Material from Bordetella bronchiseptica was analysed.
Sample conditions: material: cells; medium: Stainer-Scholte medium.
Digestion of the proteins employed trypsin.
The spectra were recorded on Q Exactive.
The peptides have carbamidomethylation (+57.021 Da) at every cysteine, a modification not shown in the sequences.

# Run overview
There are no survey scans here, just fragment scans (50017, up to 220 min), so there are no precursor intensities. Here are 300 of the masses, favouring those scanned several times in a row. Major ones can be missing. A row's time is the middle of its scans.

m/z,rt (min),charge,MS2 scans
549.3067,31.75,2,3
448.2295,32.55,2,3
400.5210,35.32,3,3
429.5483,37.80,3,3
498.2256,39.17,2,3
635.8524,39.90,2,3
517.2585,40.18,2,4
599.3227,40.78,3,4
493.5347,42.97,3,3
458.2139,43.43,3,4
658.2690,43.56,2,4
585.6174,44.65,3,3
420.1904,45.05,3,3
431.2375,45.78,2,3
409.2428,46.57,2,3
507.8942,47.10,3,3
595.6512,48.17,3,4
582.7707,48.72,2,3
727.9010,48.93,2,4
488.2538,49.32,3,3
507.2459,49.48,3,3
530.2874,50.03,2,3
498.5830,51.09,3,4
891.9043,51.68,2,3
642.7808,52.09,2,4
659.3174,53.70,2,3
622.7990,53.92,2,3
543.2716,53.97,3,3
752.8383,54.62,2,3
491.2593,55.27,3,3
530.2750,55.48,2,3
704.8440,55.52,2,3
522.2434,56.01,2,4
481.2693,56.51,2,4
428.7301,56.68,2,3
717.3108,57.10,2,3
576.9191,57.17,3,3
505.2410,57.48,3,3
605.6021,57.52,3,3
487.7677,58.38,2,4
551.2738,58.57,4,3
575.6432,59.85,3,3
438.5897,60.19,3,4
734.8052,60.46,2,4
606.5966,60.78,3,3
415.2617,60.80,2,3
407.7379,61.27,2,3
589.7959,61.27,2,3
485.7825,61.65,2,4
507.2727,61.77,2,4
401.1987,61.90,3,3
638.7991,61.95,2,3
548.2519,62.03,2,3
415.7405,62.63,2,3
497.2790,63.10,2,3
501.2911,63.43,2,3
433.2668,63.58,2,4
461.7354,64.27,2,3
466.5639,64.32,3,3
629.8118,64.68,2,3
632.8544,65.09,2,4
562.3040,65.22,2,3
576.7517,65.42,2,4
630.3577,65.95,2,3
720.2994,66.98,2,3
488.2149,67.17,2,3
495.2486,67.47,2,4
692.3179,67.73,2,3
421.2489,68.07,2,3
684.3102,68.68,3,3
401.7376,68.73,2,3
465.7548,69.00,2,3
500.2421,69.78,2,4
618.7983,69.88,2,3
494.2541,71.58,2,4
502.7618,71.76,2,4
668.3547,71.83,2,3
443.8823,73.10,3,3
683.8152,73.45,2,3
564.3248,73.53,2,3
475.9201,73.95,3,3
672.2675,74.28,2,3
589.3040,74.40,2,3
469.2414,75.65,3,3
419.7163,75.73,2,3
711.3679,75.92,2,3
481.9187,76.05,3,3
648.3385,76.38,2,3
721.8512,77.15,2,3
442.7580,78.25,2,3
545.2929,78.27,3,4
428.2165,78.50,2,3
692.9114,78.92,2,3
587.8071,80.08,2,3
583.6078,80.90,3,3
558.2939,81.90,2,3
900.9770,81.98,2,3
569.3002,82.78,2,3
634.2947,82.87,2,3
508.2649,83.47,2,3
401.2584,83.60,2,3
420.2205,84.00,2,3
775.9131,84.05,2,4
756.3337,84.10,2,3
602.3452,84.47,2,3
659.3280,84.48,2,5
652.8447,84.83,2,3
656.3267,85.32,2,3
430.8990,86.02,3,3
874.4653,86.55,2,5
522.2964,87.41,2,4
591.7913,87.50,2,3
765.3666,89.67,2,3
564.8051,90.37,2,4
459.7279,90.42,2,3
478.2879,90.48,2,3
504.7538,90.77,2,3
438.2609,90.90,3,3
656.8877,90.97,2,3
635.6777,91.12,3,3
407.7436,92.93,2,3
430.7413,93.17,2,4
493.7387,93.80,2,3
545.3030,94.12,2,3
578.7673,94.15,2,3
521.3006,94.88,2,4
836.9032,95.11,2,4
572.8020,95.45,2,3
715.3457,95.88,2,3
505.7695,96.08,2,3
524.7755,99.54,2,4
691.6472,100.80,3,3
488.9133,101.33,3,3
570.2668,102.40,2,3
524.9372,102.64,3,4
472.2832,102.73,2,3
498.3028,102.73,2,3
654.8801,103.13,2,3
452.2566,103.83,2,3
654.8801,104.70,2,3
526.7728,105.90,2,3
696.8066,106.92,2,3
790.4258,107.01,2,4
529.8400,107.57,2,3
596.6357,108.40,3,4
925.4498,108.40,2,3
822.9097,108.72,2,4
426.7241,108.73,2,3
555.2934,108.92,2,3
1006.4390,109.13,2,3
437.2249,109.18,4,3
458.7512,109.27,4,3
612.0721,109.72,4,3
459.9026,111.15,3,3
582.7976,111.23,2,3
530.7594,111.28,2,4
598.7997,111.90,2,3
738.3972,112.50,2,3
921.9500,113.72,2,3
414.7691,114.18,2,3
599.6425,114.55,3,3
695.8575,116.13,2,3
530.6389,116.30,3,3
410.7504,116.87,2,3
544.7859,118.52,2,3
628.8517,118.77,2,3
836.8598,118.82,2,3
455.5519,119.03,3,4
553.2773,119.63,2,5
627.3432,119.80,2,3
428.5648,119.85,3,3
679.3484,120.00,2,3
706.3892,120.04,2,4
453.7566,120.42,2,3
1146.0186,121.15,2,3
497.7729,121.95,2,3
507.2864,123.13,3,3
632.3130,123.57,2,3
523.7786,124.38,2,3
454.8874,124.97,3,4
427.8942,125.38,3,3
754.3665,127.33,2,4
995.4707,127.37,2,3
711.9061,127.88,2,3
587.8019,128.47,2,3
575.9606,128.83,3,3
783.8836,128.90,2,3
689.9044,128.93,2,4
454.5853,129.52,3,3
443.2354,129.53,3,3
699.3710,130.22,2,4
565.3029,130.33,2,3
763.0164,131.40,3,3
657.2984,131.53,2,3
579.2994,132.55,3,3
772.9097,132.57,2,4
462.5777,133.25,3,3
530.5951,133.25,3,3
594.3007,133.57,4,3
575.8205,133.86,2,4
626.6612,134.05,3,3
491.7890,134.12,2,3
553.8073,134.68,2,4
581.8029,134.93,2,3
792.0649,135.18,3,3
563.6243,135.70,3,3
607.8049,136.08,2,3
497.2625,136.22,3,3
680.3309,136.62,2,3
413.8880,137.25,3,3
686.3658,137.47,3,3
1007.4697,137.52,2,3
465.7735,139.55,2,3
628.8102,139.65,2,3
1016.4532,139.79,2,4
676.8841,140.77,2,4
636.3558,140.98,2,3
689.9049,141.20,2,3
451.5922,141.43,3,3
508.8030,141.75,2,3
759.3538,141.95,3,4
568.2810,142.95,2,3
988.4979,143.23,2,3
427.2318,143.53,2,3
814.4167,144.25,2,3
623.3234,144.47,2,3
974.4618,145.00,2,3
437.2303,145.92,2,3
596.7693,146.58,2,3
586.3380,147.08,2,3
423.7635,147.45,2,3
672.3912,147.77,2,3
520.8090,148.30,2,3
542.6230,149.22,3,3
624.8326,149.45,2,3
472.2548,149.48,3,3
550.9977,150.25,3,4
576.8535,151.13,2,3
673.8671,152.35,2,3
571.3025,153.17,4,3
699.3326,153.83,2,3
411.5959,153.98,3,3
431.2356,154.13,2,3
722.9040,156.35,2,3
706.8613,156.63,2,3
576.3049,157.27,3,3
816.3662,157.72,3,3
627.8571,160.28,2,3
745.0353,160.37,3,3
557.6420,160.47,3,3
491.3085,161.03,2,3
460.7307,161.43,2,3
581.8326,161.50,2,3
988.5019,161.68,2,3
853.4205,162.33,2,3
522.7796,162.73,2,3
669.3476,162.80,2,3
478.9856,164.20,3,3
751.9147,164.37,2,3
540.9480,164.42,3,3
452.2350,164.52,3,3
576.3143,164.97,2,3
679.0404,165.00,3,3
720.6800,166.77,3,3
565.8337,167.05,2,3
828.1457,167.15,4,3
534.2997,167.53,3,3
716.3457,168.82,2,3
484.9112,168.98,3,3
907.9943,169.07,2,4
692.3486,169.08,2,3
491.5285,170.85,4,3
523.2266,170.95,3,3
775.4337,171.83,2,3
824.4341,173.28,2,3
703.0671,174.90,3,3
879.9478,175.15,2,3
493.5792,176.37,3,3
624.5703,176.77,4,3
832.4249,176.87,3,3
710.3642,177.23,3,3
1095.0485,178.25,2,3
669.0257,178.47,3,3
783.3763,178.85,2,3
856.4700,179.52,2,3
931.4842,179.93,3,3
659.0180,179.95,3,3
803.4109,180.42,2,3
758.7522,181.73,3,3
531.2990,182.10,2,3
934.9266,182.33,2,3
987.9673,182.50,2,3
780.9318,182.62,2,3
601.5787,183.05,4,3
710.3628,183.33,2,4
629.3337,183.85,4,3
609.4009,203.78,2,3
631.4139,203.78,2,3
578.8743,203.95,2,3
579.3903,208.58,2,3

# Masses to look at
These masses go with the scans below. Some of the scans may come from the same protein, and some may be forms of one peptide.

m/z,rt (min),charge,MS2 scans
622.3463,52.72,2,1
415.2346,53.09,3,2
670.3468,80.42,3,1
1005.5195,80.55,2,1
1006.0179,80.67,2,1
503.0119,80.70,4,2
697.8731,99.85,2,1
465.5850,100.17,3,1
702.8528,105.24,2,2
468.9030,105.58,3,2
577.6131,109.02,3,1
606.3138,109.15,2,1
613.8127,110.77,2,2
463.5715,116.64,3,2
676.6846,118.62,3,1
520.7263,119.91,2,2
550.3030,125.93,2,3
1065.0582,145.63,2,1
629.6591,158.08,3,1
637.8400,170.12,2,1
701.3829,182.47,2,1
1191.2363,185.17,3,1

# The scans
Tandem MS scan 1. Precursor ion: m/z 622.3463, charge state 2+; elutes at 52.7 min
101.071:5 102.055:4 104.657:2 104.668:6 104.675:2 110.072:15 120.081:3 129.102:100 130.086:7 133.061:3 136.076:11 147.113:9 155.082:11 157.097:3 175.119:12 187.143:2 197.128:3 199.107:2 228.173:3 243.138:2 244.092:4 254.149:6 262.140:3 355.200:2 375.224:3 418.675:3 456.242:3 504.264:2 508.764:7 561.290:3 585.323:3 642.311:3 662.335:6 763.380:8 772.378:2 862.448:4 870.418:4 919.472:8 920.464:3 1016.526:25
Shortlist: {"VKPGVTTGELDK": "99%"}
Protein: Methionine aminopeptidase (map, A0ABR4RIW8)
Annotation: 102.055 is immonium E; 129.102 is y_1-H2O; 130.086 is y_1-NH3; 147.113 is y_1; 228.173 is b_2; 254.149 is internal-PGV; 262.140 is y_2; 355.200 is internal-PGVT; 375.224 is y_3; 456.242 is internal-PGVTT; 504.264 is y_4; 508.764 is y_10++; 561.290 is y_5; 662.335 is y_6; 763.380 is y_7; 862.448 is y_8; 919.472 is y_9; 1016.526 is y_10

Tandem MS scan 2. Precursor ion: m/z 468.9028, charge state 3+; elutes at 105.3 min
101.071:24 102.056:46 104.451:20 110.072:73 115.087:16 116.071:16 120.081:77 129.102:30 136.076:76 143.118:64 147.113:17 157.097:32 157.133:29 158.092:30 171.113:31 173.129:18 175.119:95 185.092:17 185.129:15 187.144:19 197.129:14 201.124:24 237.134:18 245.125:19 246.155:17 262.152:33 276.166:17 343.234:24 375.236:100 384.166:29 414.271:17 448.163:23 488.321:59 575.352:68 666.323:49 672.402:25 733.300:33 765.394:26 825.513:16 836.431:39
Shortlist: {"M(+15.99)YHVGEPSILSR": "99%"}
Protein: Methionine aminopeptidase (map, A0ABR4RIW8)
Annotation: 102.056 is immonium E; 110.072 is immonium H; 129.102 is internal-VG-CO; 136.076 is immonium Y; 157.097 is internal-VG; 158.092 is y_1-NH3; 173.129 is internal-SI-CO; 175.119 is y_1; 185.092 is internal-PS; 201.124 is internal-SI; 237.134 is internal-HV; 245.125 is y_2-NH3; 262.152 is y_2; 375.236 is y_3; 384.166 is b_3-CH4SO; 448.163 is b_3; 488.321 is y_4; 575.352 is y_5; 672.402 is y_6; 733.300 is b_6

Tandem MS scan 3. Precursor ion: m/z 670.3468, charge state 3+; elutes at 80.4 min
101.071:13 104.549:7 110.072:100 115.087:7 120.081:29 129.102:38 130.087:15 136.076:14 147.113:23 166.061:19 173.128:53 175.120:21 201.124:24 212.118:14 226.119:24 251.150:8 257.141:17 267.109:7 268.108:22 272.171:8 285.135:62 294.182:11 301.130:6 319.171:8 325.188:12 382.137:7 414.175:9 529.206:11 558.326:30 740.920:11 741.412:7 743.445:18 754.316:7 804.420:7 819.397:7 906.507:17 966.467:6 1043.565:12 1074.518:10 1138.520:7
Shortlist: {"FHEDPQVLHYGKPGTGVK": "99%"}
Protein: Methionine aminopeptidase (map, A0ABR4RIW8)
Annotation: 101.071 is immonium Q; 110.072 is immonium H; 120.081 is immonium F; 129.102 is y_1-H2O; 130.087 is y_1-NH3; 136.076 is immonium Y; 147.113 is y_1; 226.119 is internal-PQ; 251.150 is internal-LH; 257.141 is a_2; 267.109 is internal-HE; 285.135 is b_2; 301.130 is internal-HY; 325.188 is internal-PQV; 382.137 is internal-HED; 414.175 is b_3; 529.206 is b_4; 558.326 is y_6; 740.920 is y_14++; 743.445 is y_8; 754.316 is b_6; 906.507 is y_9; 966.467 is b_8; 1043.565 is y_10

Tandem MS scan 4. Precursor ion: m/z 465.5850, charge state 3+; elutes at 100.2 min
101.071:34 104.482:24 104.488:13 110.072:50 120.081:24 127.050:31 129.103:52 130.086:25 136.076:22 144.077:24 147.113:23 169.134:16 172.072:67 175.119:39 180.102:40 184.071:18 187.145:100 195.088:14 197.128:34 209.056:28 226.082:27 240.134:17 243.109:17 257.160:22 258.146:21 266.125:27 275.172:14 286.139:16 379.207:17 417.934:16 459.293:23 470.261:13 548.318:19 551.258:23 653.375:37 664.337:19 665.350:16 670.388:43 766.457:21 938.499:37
Shortlist: {"NGATLGDIGHAIQK": "99%"}
Protein: Methionine aminopeptidase (map, A0ABR4RIW8)
Annotation: 101.071 is immonium Q; 110.072 is immonium H; 129.103 is y_1-H2O; 130.086 is y_1-NH3; 144.077 is a_2; 147.113 is y_1; 172.072 is b_2; 226.082 is b_3-NH3; 243.109 is b_3; 257.160 is y_2-H2O; 258.146 is y_2-NH3; 266.125 is internal-GHA; 275.172 is y_2; 286.139 is internal-LGD; 379.207 is internal-IGHA; 459.293 is y_4; 653.375 is y_6; 766.457 is y_7; 938.499 is y_9

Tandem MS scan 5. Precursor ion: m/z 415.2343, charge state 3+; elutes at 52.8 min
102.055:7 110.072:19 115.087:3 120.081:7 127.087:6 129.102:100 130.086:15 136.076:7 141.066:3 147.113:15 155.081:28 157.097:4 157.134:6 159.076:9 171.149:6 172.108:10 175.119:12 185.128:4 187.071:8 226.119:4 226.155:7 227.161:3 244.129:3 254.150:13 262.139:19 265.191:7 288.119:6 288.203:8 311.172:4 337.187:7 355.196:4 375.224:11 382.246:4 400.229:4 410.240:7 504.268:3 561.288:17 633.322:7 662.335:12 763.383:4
Same neutral mass as scan 1, in a different charge state and at about the same time. Recurring here: scan 1's y_1, y_2, y_3, y_4, y_5, y_6 and y_7.
Shortlist: {"VKPGVTTGELDK": "99%"}
Protein: Methionine aminopeptidase (map, A0ABR4RIW8)
Annotation: 102.055 is immonium E; 129.102 is y_1-H2O; 130.086 is y_1-NH3; 147.113 is y_1; 244.129 is y_2-H2O; 254.150 is internal-PGV; 262.139 is y_2; 288.119 is internal-TGE; 355.196 is internal-PGVT; 375.224 is y_3; 382.246 is b_4; 504.268 is y_4; 561.288 is y_5; 662.335 is y_6; 763.383 is y_7

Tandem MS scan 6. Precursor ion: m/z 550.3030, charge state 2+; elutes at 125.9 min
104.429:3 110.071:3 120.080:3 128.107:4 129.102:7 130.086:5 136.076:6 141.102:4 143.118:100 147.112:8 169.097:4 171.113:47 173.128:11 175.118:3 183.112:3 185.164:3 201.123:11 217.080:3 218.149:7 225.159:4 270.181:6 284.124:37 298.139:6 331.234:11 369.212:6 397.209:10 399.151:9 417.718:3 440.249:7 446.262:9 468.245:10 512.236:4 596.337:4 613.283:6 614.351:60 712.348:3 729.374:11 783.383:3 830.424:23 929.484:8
Shortlist: {"GIVTDPADLAK": "99%"}
Protein: Methionine aminopeptidase (map, A0ABR4RIW8)
Annotation: 129.102 is y_1-H2O; 130.086 is y_1-NH3; 141.102 is internal-PA-CO; 143.118 is a_2; 147.112 is y_1; 169.097 is internal-PA; 171.113 is b_2; 201.123 is y_2-NH3; 217.080 is internal-TD; 218.149 is y_2; 270.181 is b_3; 284.124 is internal-DPA; 331.234 is y_3; 397.209 is internal-PADL; 399.151 is internal-DPAD; 446.262 is y_4; 468.245 is b_5-H2O; 596.337 is y_6-H2O; 614.351 is y_6; 712.348 is y_7-NH3; 729.374 is y_7; 830.424 is y_8; 929.484 is y_9

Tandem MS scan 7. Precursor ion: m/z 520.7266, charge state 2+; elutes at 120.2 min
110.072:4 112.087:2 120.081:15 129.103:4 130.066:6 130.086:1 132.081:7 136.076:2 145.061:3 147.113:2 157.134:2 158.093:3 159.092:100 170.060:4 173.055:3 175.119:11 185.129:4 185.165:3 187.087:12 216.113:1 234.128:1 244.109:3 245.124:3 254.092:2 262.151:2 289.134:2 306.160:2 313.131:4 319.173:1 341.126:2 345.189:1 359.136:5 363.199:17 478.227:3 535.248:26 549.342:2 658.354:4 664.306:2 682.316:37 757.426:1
Shortlist: {"DGWFGDTSR": "99%"}
Protein: Methionine aminopeptidase (map, A0ABR4RIW8)
Annotation: 112.087 is immonium R-NH3; 120.081 is immonium F; 145.061 is a_2; 158.093 is y_1-NH3; 159.092 is immonium W; 173.055 is b_2; 175.119 is y_1; 216.113 is internal-GW-CO; 244.109 is internal-GW; 245.124 is y_2-NH3; 262.151 is y_2; 341.126 is b_3-H2O; 345.189 is y_3-H2O; 359.136 is b_3; 363.199 is y_3; 478.227 is y_4; 535.248 is y_5; 664.306 is y_6-H2O; 682.316 is y_6

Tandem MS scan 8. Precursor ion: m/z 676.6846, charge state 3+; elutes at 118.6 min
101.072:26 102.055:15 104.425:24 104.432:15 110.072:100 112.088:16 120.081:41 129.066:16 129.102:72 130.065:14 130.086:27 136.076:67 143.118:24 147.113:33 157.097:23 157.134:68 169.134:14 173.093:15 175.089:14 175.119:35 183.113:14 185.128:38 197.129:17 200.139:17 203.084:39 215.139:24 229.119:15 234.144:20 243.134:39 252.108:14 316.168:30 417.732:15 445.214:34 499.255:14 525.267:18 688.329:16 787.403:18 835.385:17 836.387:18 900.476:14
Shortlist: {"VGLDGGHIGNHALVYYQSK": "90%"}
Protein: Exported protein (BB0158, A0A0H3LGJ0)
Annotation: 101.072 is immonium Q; 110.072 is immonium H; 129.102 is a_2; 130.086 is y_1-NH3; 136.076 is immonium Y; 147.113 is y_1; 157.097 is b_2; 157.134 is internal-AL-CO; 173.093 is y_3-NH3++; 185.128 is internal-AL; 229.119 is internal-LD; 234.144 is y_2; 252.108 is internal-NH; 499.255 is b_6; 525.267 is y_4; 688.329 is y_5; 787.403 is y_6; 900.476 is y_7

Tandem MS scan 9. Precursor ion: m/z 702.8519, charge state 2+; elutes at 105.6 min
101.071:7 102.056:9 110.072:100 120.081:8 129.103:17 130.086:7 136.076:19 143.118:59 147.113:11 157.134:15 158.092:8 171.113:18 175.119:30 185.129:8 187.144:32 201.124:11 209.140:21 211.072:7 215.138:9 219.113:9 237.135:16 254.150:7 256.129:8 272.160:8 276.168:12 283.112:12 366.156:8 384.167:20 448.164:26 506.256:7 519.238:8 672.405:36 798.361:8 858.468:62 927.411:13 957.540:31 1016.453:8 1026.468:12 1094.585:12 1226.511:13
Same neutral mass as scan 2, at another charge and at about the same time. Recurring here: that scan's b_3, y_1 and y_6.
Shortlist: {"M(+15.99)YHVGEPSILSR": "90%"}
Protein: Methionine aminopeptidase (map, A0ABR4RIW8)
Annotation: 102.056 is immonium E; 110.072 is immonium H; 136.076 is immonium Y; 158.092 is y_1-NH3; 175.119 is y_1; 201.124 is internal-SI; 209.140 is internal-HV-CO; 237.135 is internal-HV; 283.112 is a_2; 384.167 is b_3-CH4SO; 448.164 is b_3; 672.405 is y_6; 858.468 is y_8; 957.540 is y_9; 1094.585 is y_10

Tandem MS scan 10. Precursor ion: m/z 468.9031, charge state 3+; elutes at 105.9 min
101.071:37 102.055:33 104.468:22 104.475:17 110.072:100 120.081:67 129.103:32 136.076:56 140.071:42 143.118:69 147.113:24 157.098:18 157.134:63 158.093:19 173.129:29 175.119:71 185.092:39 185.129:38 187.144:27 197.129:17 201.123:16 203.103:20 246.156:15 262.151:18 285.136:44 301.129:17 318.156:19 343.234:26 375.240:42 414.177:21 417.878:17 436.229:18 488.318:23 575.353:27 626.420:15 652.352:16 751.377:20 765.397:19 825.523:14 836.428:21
Same precursor as scan 2. Shared peaks include that scan's y_1, y_2, y_3, y_4 and y_5.
Shortlist: {"M(+15.99)YHVGEPSILSR": "90%"}
Protein: Methionine aminopeptidase (map, A0ABR4RIW8)
Annotation: 102.055 is immonium E; 110.072 is immonium H; 136.076 is immonium Y; 158.093 is y_1-NH3; 175.119 is y_1; 262.151 is y_2; 375.240 is y_3; 488.318 is y_4; 575.353 is y_5

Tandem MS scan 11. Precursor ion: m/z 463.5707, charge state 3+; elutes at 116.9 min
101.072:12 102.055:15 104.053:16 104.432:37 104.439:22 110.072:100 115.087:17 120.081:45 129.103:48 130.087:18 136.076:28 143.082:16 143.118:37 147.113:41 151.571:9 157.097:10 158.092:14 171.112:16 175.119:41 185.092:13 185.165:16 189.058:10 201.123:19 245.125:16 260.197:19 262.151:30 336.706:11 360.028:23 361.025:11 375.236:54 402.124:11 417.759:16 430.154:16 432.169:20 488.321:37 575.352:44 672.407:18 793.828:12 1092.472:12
Compared with scan 2, this peptide measures about 16.00 Da lighter. The peaks in common include scan 2's y_1, y_2, y_3, y_4, y_5 and y_6. Shifted by that mass: that scan's b_3 to 432.169.
Shortlist: {"MYHVGEPSILSR": "99%"}
Protein: Methionine aminopeptidase (map, A0ABR4RIW8)
Annotation: 102.055 is immonium E; 104.053 is immonium M; 110.072 is immonium H; 129.103 is internal-VG-CO; 136.076 is immonium Y; 157.097 is internal-VG; 158.092 is y_1-NH3; 175.119 is y_1; 185.092 is internal-PS; 201.123 is internal-SI; 245.125 is y_2-NH3; 262.151 is y_2; 336.706 is y_6++; 375.236 is y_3; 432.169 is b_3; 488.321 is y_4; 575.352 is y_5; 672.407 is y_6

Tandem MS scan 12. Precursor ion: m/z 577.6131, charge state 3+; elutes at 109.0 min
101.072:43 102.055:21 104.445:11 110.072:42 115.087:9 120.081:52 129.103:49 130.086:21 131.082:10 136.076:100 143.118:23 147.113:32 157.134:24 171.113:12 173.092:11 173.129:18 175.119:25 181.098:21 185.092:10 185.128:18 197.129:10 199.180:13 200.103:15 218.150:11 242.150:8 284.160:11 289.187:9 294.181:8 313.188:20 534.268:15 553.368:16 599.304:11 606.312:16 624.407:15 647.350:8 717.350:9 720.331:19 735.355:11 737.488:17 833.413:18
Shortlist: {"ADTRFELYESETAAK": "99%"}
Protein: Membrane protein (BB2022, A0A0H3LMB2)
Annotation: 102.055 is immonium E; 120.081 is immonium F; 129.103 is y_1-H2O; 130.086 is y_1-NH3; 136.076 is immonium Y; 147.113 is y_1; 218.150 is y_2; 289.187 is y_3; 534.268 is internal-TRFE; 606.312 is y_6; 720.331 is b_6; 735.355 is y_7; 833.413 is b_7

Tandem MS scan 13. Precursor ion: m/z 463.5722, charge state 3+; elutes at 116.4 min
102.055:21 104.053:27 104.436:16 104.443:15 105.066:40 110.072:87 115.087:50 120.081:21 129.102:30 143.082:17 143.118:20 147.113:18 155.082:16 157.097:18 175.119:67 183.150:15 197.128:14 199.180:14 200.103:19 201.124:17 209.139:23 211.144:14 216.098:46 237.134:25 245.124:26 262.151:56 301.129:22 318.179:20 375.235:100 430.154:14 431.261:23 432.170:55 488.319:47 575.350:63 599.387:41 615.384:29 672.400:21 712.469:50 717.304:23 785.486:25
Same precursor as scan 11. Shared peaks include scan 11's b_3, y_1, y_2, y_3, y_4, y_5 and y_6.
Shortlist: {"MYHVGEPSILSR": "99%"}
Protein: Methionine aminopeptidase (map, A0ABR4RIW8)
Annotation: 102.055 is immonium E; 104.053 is immonium M; 110.072 is immonium H; 129.102 is internal-VG-CO; 157.097 is internal-VG; 175.119 is y_1; 201.124 is internal-SI; 209.139 is internal-HV-CO; 237.134 is internal-HV; 245.124 is y_2-NH3; 262.151 is y_2; 301.129 is internal-YH; 375.235 is y_3; 432.170 is b_3; 488.319 is y_4; 575.350 is y_5; 672.400 is y_6; 717.304 is b_6
Probably co-isolated: AAGLALLGNK [z=2] - 143.082 is b_2; 147.113 is y_1; 200.103 is b_3; 318.179 is y_3; 431.261 is y_4; 615.384 is y_6; 785.486 is y_8

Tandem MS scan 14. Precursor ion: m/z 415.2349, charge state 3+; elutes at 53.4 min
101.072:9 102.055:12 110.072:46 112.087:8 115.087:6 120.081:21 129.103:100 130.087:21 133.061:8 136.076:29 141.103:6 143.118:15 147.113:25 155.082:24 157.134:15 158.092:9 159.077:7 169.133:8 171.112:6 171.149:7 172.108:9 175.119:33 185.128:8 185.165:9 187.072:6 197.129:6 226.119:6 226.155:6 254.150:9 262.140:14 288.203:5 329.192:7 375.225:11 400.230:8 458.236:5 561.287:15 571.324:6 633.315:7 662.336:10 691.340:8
The same precursor as scan 5. The peaks in common include scan 5's y_1, y_2, y_3, y_5 and y_6.
Shortlist: {"VKPGVTTGELDK": "90%"}
Protein: Methionine aminopeptidase (map, A0ABR4RIW8)
Annotation: 102.055 is immonium E; 129.103 is y_1-H2O; 130.087 is y_1-NH3; 147.113 is y_1; 262.140 is y_2; 375.225 is y_3; 561.287 is y_5; 662.336 is y_6

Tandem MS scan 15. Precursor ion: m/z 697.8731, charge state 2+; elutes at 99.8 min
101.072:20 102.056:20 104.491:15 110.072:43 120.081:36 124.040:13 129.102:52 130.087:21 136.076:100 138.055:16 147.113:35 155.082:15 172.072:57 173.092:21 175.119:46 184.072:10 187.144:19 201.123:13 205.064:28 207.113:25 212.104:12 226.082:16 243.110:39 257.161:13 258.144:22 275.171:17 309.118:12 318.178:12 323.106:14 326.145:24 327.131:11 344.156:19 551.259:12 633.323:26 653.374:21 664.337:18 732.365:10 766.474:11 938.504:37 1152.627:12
The same neutral mass as scan 4, in a different charge state and at about the same time. Recurring here: scan 4's b_2, b_3, y_1, y_2, y_6 and y_9.
Shortlist: {"NGATLGDIGHAIQK": "99%"}
Protein: Methionine aminopeptidase (map, A0ABR4RIW8)
Annotation: 101.072 is immonium Q; 110.072 is immonium H; 129.102 is y_1-H2O; 130.087 is y_1-NH3; 147.113 is y_1; 172.072 is b_2; 226.082 is b_3-NH3; 243.110 is b_3; 257.161 is y_2-H2O; 258.144 is y_2-NH3; 275.171 is y_2; 326.145 is b_4-H2O; 327.131 is b_4-NH3; 344.156 is b_4; 653.374 is y_6; 938.504 is y_9; 1152.627 is y_11

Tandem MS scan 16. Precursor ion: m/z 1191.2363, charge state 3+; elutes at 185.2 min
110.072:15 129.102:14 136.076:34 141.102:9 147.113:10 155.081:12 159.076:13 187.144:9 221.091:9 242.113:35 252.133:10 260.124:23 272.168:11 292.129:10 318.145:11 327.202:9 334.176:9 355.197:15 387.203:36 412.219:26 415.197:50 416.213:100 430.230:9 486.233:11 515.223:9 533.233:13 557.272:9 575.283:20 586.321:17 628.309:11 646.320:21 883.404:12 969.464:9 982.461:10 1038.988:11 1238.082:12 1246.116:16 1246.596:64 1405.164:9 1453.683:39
Shortlist: {"SATIGYAPPGYPPFTGAICTSVNHQVCHGIPGDK with an M+2 precursor": "90%"}
Protein: Methionine aminopeptidase (map, A0ABR4RIW8)
Annotation: 110.072 is immonium H; 129.102 is y_1-H2O; 136.076 is immonium Y; 147.113 is y_1; 155.081 is internal-PG; 159.076 is b_2; 221.091 is internal-GY; 242.113 is b_3-H2O; 252.133 is internal-PPG; 260.124 is b_3; 292.129 is internal-GYA; 318.145 is internal-PGY; 334.176 is internal-IGY; 355.197 is b_4-H2O; 412.219 is b_5-H2O; 415.197 is internal-PPGY; 416.213 is y_4; 430.230 is b_5; 575.283 is b_6-H2O; 586.321 is y_6; 646.320 is b_7-H2O; 883.404 is y_8; 1238.082 is y_23-NH3++; 1246.596 is y_23++; 1405.164 is y_26++; 1453.683 is y_27++

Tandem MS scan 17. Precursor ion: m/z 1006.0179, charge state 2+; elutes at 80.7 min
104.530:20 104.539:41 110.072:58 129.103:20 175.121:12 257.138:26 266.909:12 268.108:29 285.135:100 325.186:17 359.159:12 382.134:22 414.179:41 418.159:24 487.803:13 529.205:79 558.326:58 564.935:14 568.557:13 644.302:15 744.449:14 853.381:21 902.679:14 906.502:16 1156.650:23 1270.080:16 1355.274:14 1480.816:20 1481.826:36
Shortlist: {"FHEDPQVLHYGKPGTGVK with an M+2 precursor": "90%"}
Protein: Methionine aminopeptidase (map, A0ABR4RIW8)
Annotation: 110.072 is immonium H; 129.103 is y_1-H2O; 257.138 is a_2; 285.135 is b_2; 325.186 is internal-PQV; 382.134 is internal-HED; 414.179 is b_3; 529.205 is b_4; 558.326 is y_6; 853.381 is b_7; 906.502 is y_9; 1156.650 is y_11; 1480.816 is y_14; 1481.826 is y_14 iso1

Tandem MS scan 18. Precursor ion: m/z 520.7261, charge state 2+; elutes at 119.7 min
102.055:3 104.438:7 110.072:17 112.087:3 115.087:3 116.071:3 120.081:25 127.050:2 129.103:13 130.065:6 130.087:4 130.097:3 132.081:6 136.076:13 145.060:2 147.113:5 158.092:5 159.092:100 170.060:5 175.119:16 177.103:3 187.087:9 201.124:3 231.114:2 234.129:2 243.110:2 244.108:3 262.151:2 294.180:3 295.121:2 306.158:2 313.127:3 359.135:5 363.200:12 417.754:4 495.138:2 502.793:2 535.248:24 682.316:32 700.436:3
The same precursor as scan 7. The peaks in common include that scan's b_3, y_1, y_2, y_3, y_5 and y_6.
Shortlist: {"DGWFGDTSR": "99%"}
Protein: Methionine aminopeptidase (map, A0ABR4RIW8)
Annotation: 112.087 is immonium R-NH3; 120.081 is immonium F; 145.060 is a_2; 158.092 is y_1-NH3; 159.092 is immonium W; 175.119 is y_1; 244.108 is internal-GW; 262.151 is y_2; 359.135 is b_3; 363.200 is y_3; 535.248 is y_5; 682.316 is y_6

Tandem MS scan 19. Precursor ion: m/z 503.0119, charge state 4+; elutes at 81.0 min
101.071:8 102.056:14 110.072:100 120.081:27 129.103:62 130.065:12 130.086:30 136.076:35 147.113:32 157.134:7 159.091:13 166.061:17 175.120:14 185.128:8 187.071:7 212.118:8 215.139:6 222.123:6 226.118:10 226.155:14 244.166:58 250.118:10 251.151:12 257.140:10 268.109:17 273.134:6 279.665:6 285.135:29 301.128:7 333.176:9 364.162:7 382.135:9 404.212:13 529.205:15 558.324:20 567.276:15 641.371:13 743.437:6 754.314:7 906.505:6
Same neutral mass as scan 3, at another charge. Recurring here: scan 3's b_2, b_4, b_6, y_1, y_6, y_8 and y_9.
Shortlist: {"FHEDPQVLHYGKPGTGVK": "90%"}
Protein: Methionine aminopeptidase (map, A0ABR4RIW8)
Annotation: 101.071 is immonium Q; 102.056 is immonium E; 110.072 is immonium H; 120.081 is immonium F; 129.103 is y_1-H2O; 130.086 is y_1-NH3; 136.076 is immonium Y; 147.113 is y_1; 226.118 is internal-PQ; 226.155 is internal-KP; 251.151 is internal-LH; 257.140 is a_2; 273.134 is internal-HY-CO; 279.665 is y_6++; 285.135 is b_2; 301.128 is internal-HY; 382.135 is internal-HED; 529.205 is b_4; 558.324 is y_6; 743.437 is y_8; 754.314 is b_6; 906.505 is y_9

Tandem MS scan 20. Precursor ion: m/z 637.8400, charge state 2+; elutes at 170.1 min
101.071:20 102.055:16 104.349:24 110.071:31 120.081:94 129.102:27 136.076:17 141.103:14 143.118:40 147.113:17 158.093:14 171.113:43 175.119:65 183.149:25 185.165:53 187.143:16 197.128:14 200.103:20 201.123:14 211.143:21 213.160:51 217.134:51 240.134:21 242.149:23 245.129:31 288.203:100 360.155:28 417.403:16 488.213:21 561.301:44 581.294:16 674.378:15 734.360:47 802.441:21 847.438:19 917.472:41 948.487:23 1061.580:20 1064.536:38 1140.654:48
Shortlist: {"IPFDQIGTDLR": "99%"}
Protein: Membrane protein (BB2022, A0A0H3LMB2)
Annotation: 101.071 is immonium Q; 120.081 is immonium F; 158.093 is y_1-NH3; 175.119 is y_1; 183.149 is a_2; 211.143 is b_2; 288.203 is y_2; 360.155 is internal-PFD; 488.213 is internal-PFDQ; 561.301 is y_5; 581.294 is y_10++; 674.378 is y_6; 802.441 is y_7; 917.472 is y_8; 1064.536 is y_9

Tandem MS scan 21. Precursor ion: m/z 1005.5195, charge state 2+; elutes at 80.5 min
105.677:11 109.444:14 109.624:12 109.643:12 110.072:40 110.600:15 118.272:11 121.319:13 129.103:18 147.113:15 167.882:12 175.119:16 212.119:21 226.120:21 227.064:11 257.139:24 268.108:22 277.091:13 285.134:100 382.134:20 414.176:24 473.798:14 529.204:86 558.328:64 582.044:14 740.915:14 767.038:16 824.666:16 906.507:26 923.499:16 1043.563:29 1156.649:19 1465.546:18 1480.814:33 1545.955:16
Shortlist: {"FHEDPQVLHYGKPGTGVK with an M+1 precursor": "90%"}
Protein: Methionine aminopeptidase (map, A0ABR4RIW8)
Annotation: 110.072 is immonium H; 129.103 is y_1-H2O; 147.113 is y_1; 226.120 is internal-PQ; 257.139 is a_2; 285.134 is b_2; 382.134 is internal-HED; 414.176 is b_3; 529.204 is b_4; 558.328 is y_6; 740.915 is y_14++; 906.507 is y_9; 1043.563 is y_10; 1156.649 is y_11; 1480.814 is y_14

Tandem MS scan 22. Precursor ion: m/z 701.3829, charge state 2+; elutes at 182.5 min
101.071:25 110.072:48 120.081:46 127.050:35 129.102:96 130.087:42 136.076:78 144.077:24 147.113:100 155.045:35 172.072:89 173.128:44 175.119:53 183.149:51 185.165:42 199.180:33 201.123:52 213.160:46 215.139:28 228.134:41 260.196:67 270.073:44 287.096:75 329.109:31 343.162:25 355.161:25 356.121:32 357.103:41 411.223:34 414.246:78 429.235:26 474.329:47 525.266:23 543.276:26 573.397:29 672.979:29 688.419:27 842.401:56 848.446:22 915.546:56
Shortlist: {"NGDSLNIDVTIIK": "99%"}
Protein: Methionine aminopeptidase (map, A0ABR4RIW8)
Annotation: 129.102 is y_1-H2O; 130.087 is y_1-NH3; 144.077 is a_2; 147.113 is y_1; 155.045 is b_2-NH3; 172.072 is b_2; 260.196 is y_2; 270.073 is b_3-NH3; 287.096 is b_3; 343.162 is internal-NID; 356.121 is b_4-H2O; 357.103 is b_4-NH3; 429.235 is internal-IDVT; 474.329 is y_4; 573.397 is y_5; 688.419 is y_6; 915.546 is y_8

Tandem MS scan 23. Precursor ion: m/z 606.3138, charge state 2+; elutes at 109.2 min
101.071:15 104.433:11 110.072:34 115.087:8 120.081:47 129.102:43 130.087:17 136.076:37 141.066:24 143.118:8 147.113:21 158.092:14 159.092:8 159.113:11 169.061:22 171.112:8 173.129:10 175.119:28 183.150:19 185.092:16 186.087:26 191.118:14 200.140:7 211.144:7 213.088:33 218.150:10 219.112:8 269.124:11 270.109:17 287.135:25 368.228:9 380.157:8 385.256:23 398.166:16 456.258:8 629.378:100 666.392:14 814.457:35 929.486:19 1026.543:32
Shortlist: {"ANPDGQPFPIR": "99%"}
Protein: Membrane protein (BB2022, A0A0H3LMB2)
Annotation: 101.071 is immonium Q; 120.081 is immonium F; 158.092 is a_2; 169.061 is b_2-NH3; 175.119 is y_1; 183.150 is internal-PI-CO; 185.092 is internal-PD-CO; 186.087 is b_2; 211.144 is internal-PI; 213.088 is internal-PD; 270.109 is internal-PDG; 368.228 is y_3-NH3; 380.157 is b_4-H2O; 385.256 is y_3; 398.166 is b_4; 629.378 is y_5; 814.457 is y_7; 929.486 is y_8; 1026.543 is y_9

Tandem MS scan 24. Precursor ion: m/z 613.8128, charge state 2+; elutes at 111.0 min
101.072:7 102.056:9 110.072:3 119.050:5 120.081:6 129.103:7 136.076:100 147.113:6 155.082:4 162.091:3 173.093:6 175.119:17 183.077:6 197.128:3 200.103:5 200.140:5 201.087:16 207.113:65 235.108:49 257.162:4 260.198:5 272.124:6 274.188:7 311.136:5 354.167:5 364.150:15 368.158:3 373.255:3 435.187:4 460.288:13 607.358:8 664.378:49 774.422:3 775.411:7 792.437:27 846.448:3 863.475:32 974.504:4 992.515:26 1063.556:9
Shortlist: {"YAEAQGFSVVR": "99%"}
Protein: Methionine aminopeptidase (map, A0ABR4RIW8)
Annotation: 101.072 is immonium Q; 102.056 is immonium E; 120.081 is immonium F; 136.076 is immonium Y; 173.093 is internal-AE-CO; 175.119 is y_1; 183.077 is internal-AE-H2O; 200.103 is internal-AQ; 201.087 is internal-AE; 207.113 is a_2; 235.108 is b_2; 257.162 is y_2-NH3; 272.124 is internal-AEA; 274.188 is y_2; 364.150 is b_3; 373.255 is y_3; 435.187 is b_4; 460.288 is y_4; 607.358 is y_5; 664.378 is y_6; 774.422 is y_7-H2O; 775.411 is y_7-NH3; 792.437 is y_7; 846.448 is y_8-NH3; 863.475 is y_8; 974.504 is y_9-H2O; 992.515 is y_9; 1063.556 is y_10

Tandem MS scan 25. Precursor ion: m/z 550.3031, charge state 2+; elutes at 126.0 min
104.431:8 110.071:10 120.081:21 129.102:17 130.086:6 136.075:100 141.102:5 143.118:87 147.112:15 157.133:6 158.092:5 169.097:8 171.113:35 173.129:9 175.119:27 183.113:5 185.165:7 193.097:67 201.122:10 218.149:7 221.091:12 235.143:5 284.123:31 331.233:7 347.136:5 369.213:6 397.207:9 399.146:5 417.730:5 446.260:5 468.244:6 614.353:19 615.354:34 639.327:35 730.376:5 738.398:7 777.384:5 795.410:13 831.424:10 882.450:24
The same precursor as scan 6 and at about the same time. Recurring here: scan 6's b_2, y_1, y_2, y_3, y_4 and y_6.
Shortlist: {"GIVTDPADLAK": "99%"}
Protein: Methionine aminopeptidase (map, A0ABR4RIW8)
Annotation: 129.102 is y_1-H2O; 130.086 is y_1-NH3; 143.118 is a_2; 147.112 is y_1; 171.113 is b_2; 201.122 is y_2-NH3; 218.149 is y_2; 284.123 is internal-DPA; 331.233 is y_3; 397.207 is internal-PADL; 446.260 is y_4; 468.244 is b_5-H2O; 614.353 is y_6; 882.450 is b_9

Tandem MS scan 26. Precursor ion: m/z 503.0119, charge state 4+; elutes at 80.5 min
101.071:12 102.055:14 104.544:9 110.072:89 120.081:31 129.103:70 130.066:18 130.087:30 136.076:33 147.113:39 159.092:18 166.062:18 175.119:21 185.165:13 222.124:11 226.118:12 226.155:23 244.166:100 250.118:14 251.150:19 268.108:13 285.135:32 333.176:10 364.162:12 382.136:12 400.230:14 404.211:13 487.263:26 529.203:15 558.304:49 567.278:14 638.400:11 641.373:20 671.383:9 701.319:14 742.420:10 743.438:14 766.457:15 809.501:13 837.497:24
Same precursor as scan 19. Shared peaks include that scan's b_2, b_4, y_1 and y_8.
Shortlist: {"FHEDPQVLHYGKPGTGVK": "60%"}
Protein: Methionine aminopeptidase (map, A0ABR4RIW8), if the peptide is right
Annotation: 101.071 is immonium Q; 102.055 is immonium E; 110.072 is immonium H; 120.081 is immonium F; 129.103 is y_1-H2O; 130.087 is y_1-NH3; 136.076 is immonium Y; 147.113 is y_1; 285.135 is b_2; 382.136 is internal-HED; 529.203 is b_4; 743.438 is y_8
Probably co-isolated: VIRPTAQALASPQR [z=3] - 175.119 is y_1; 400.230 is y_3; 487.263 is y_4; 638.400 is b_6; 671.383 is y_6; 742.420 is y_7; 766.457 is b_7; 837.497 is b_8

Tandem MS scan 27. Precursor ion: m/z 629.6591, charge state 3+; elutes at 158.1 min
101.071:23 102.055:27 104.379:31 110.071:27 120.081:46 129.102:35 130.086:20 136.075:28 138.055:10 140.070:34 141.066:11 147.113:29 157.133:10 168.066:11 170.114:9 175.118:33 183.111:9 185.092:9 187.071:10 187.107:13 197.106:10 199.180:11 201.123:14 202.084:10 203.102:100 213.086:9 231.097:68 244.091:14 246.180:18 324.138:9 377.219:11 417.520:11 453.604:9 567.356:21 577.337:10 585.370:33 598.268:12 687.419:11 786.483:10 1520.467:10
Shortlist: {"TEASSGSHAAGQLLSIMVK": "90%"}
Protein: Membrane protein (BB2022, A0A0H3LMB2)
Annotation: 101.071 is immonium Q; 102.055 is immonium E; 110.071 is immonium H; 129.102 is y_1-H2O; 130.086 is y_1-NH3; 147.113 is y_1; 203.102 is a_2; 213.086 is b_2-H2O; 231.097 is b_2; 246.180 is y_2; 377.219 is y_3; 577.337 is y_5; 786.483 is y_7-NH3

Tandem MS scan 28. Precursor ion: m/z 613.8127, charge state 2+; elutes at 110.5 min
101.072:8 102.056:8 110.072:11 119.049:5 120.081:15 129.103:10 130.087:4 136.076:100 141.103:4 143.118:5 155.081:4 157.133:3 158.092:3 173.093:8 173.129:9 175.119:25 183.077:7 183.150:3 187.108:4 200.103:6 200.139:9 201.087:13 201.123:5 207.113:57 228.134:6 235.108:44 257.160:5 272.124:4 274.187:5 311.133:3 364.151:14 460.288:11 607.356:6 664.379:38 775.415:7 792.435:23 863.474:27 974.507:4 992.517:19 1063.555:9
The same precursor as scan 24. Recurring here: that scan's y_2, y_4, y_5, y_6, y_7, y_8, y_9 and y_10.
Shortlist: {"YAEAQGFSVVR": "99%"}
Protein: Methionine aminopeptidase (map, A0ABR4RIW8)
Annotation: 101.072 is immonium Q; 102.056 is immonium E; 120.081 is immonium F; 136.076 is immonium Y; 158.092 is y_1-NH3; 173.093 is internal-AE-CO; 175.119 is y_1; 183.077 is internal-AE-H2O; 187.108 is internal-SV; 200.103 is internal-AQ; 201.087 is internal-AE; 207.113 is a_2; 235.108 is b_2; 257.160 is y_2-NH3; 272.124 is internal-AEA; 274.187 is y_2; 364.151 is b_3; 460.288 is y_4; 607.356 is y_5; 664.379 is y_6; 775.415 is y_7-NH3; 792.435 is y_7; 863.474 is y_8; 974.507 is y_9-H2O; 992.517 is y_9; 1063.555 is y_10

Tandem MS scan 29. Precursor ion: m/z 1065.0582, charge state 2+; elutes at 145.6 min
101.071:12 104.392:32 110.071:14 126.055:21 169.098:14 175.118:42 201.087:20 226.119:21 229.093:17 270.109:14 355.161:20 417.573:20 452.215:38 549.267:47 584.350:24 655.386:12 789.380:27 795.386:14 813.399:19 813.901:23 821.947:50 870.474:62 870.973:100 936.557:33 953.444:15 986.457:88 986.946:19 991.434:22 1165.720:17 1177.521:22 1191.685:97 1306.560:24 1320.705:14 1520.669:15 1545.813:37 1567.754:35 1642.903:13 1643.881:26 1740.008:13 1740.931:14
Shortlist: {"AESTPPPQEPGTPIAAPQIAR with an M+1 precursor": "99%"}
Protein: Membrane protein (BB2022, A0A0H3LMB2)
Annotation: 101.071 is immonium Q; 175.118 is y_1; 201.087 is b_2; 270.109 is b_3-H2O; 355.161 is internal-PQE; 452.215 is internal-PPQE; 549.267 is internal-PPPQE; 584.350 is y_5; 655.386 is y_6; 821.947 is y_16++; 870.474 is y_17++; 870.973 is y_17++ iso1; 936.557 is y_9; 1191.685 is y_12; 1320.705 is y_13; 1545.813 is y_15; 1642.903 is y_16

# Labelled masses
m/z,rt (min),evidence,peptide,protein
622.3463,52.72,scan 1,VKPGVTTGELDK,map
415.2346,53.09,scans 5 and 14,VKPGVTTGELDK,map
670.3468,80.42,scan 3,FHEDPQVLHYGKPGTGVK,map
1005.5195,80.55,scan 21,FHEDPQVLHYGKPGTGVK with an M+1 precursor,map
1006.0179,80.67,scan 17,FHEDPQVLHYGKPGTGVK with an M+2 precursor,map
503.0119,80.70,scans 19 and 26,FHEDPQVLHYGKPGTGVK,map
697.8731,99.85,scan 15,NGATLGDIGHAIQK,map
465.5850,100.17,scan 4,NGATLGDIGHAIQK,map
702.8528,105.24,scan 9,M(+15.99)YHVGEPSILSR,map
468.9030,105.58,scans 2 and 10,M(+15.99)YHVGEPSILSR,map
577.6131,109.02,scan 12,ADTRFELYESETAAK,Membrane protein (A0A0H3LMB2)
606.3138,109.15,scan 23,ANPDGQPFPIR,Membrane protein (A0A0H3LMB2)
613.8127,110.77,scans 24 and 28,YAEAQGFSVVR,map
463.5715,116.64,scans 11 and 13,MYHVGEPSILSR,map
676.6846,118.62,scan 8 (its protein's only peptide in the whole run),VGLDGGHIGNHALVYYQSK,Exported protein (A0A0H3LGJ0) (rests on one peptide)
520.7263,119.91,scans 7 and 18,DGWFGDTSR,map
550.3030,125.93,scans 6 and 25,GIVTDPADLAK,map
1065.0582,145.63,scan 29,AESTPPPQEPGTPIAAPQIAR with an M+1 precursor,Membrane protein (A0A0H3LMB2)
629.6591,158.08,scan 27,TEASSGSHAAGQLLSIMVK,Membrane protein (A0A0H3LMB2)
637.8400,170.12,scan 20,IPFDQIGTDLR,Membrane protein (A0A0H3LMB2)
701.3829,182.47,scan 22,NGDSLNIDVTIIK,map
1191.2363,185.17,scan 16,SATIGYAPPGYPPFTGAICTSVNHQVCHGIPGDK with an M+2 precursor,map

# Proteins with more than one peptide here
- Scans 1, 2, 3, 4, 5, 6, 7, 9, 10, 11, 13, 14, 15, 16, 17, 18, 19, 21, 22, 24, 25 and 28: 9 peptides of Methionine aminopeptidase (map, A0ABR4RIW8). These scans cover residues 2-12, 31-42, 56-89, 93-126, 145-169 and 180-197 of its 273 residues. Scan 26 may belong here too.
- Scans 12, 20, 23, 27 and 29: 5 peptides of Membrane protein (BB2022, A0A0H3LMB2). These scans cover residues 2-22, 281-306, 370-388 and 453-463 of its 557 residues.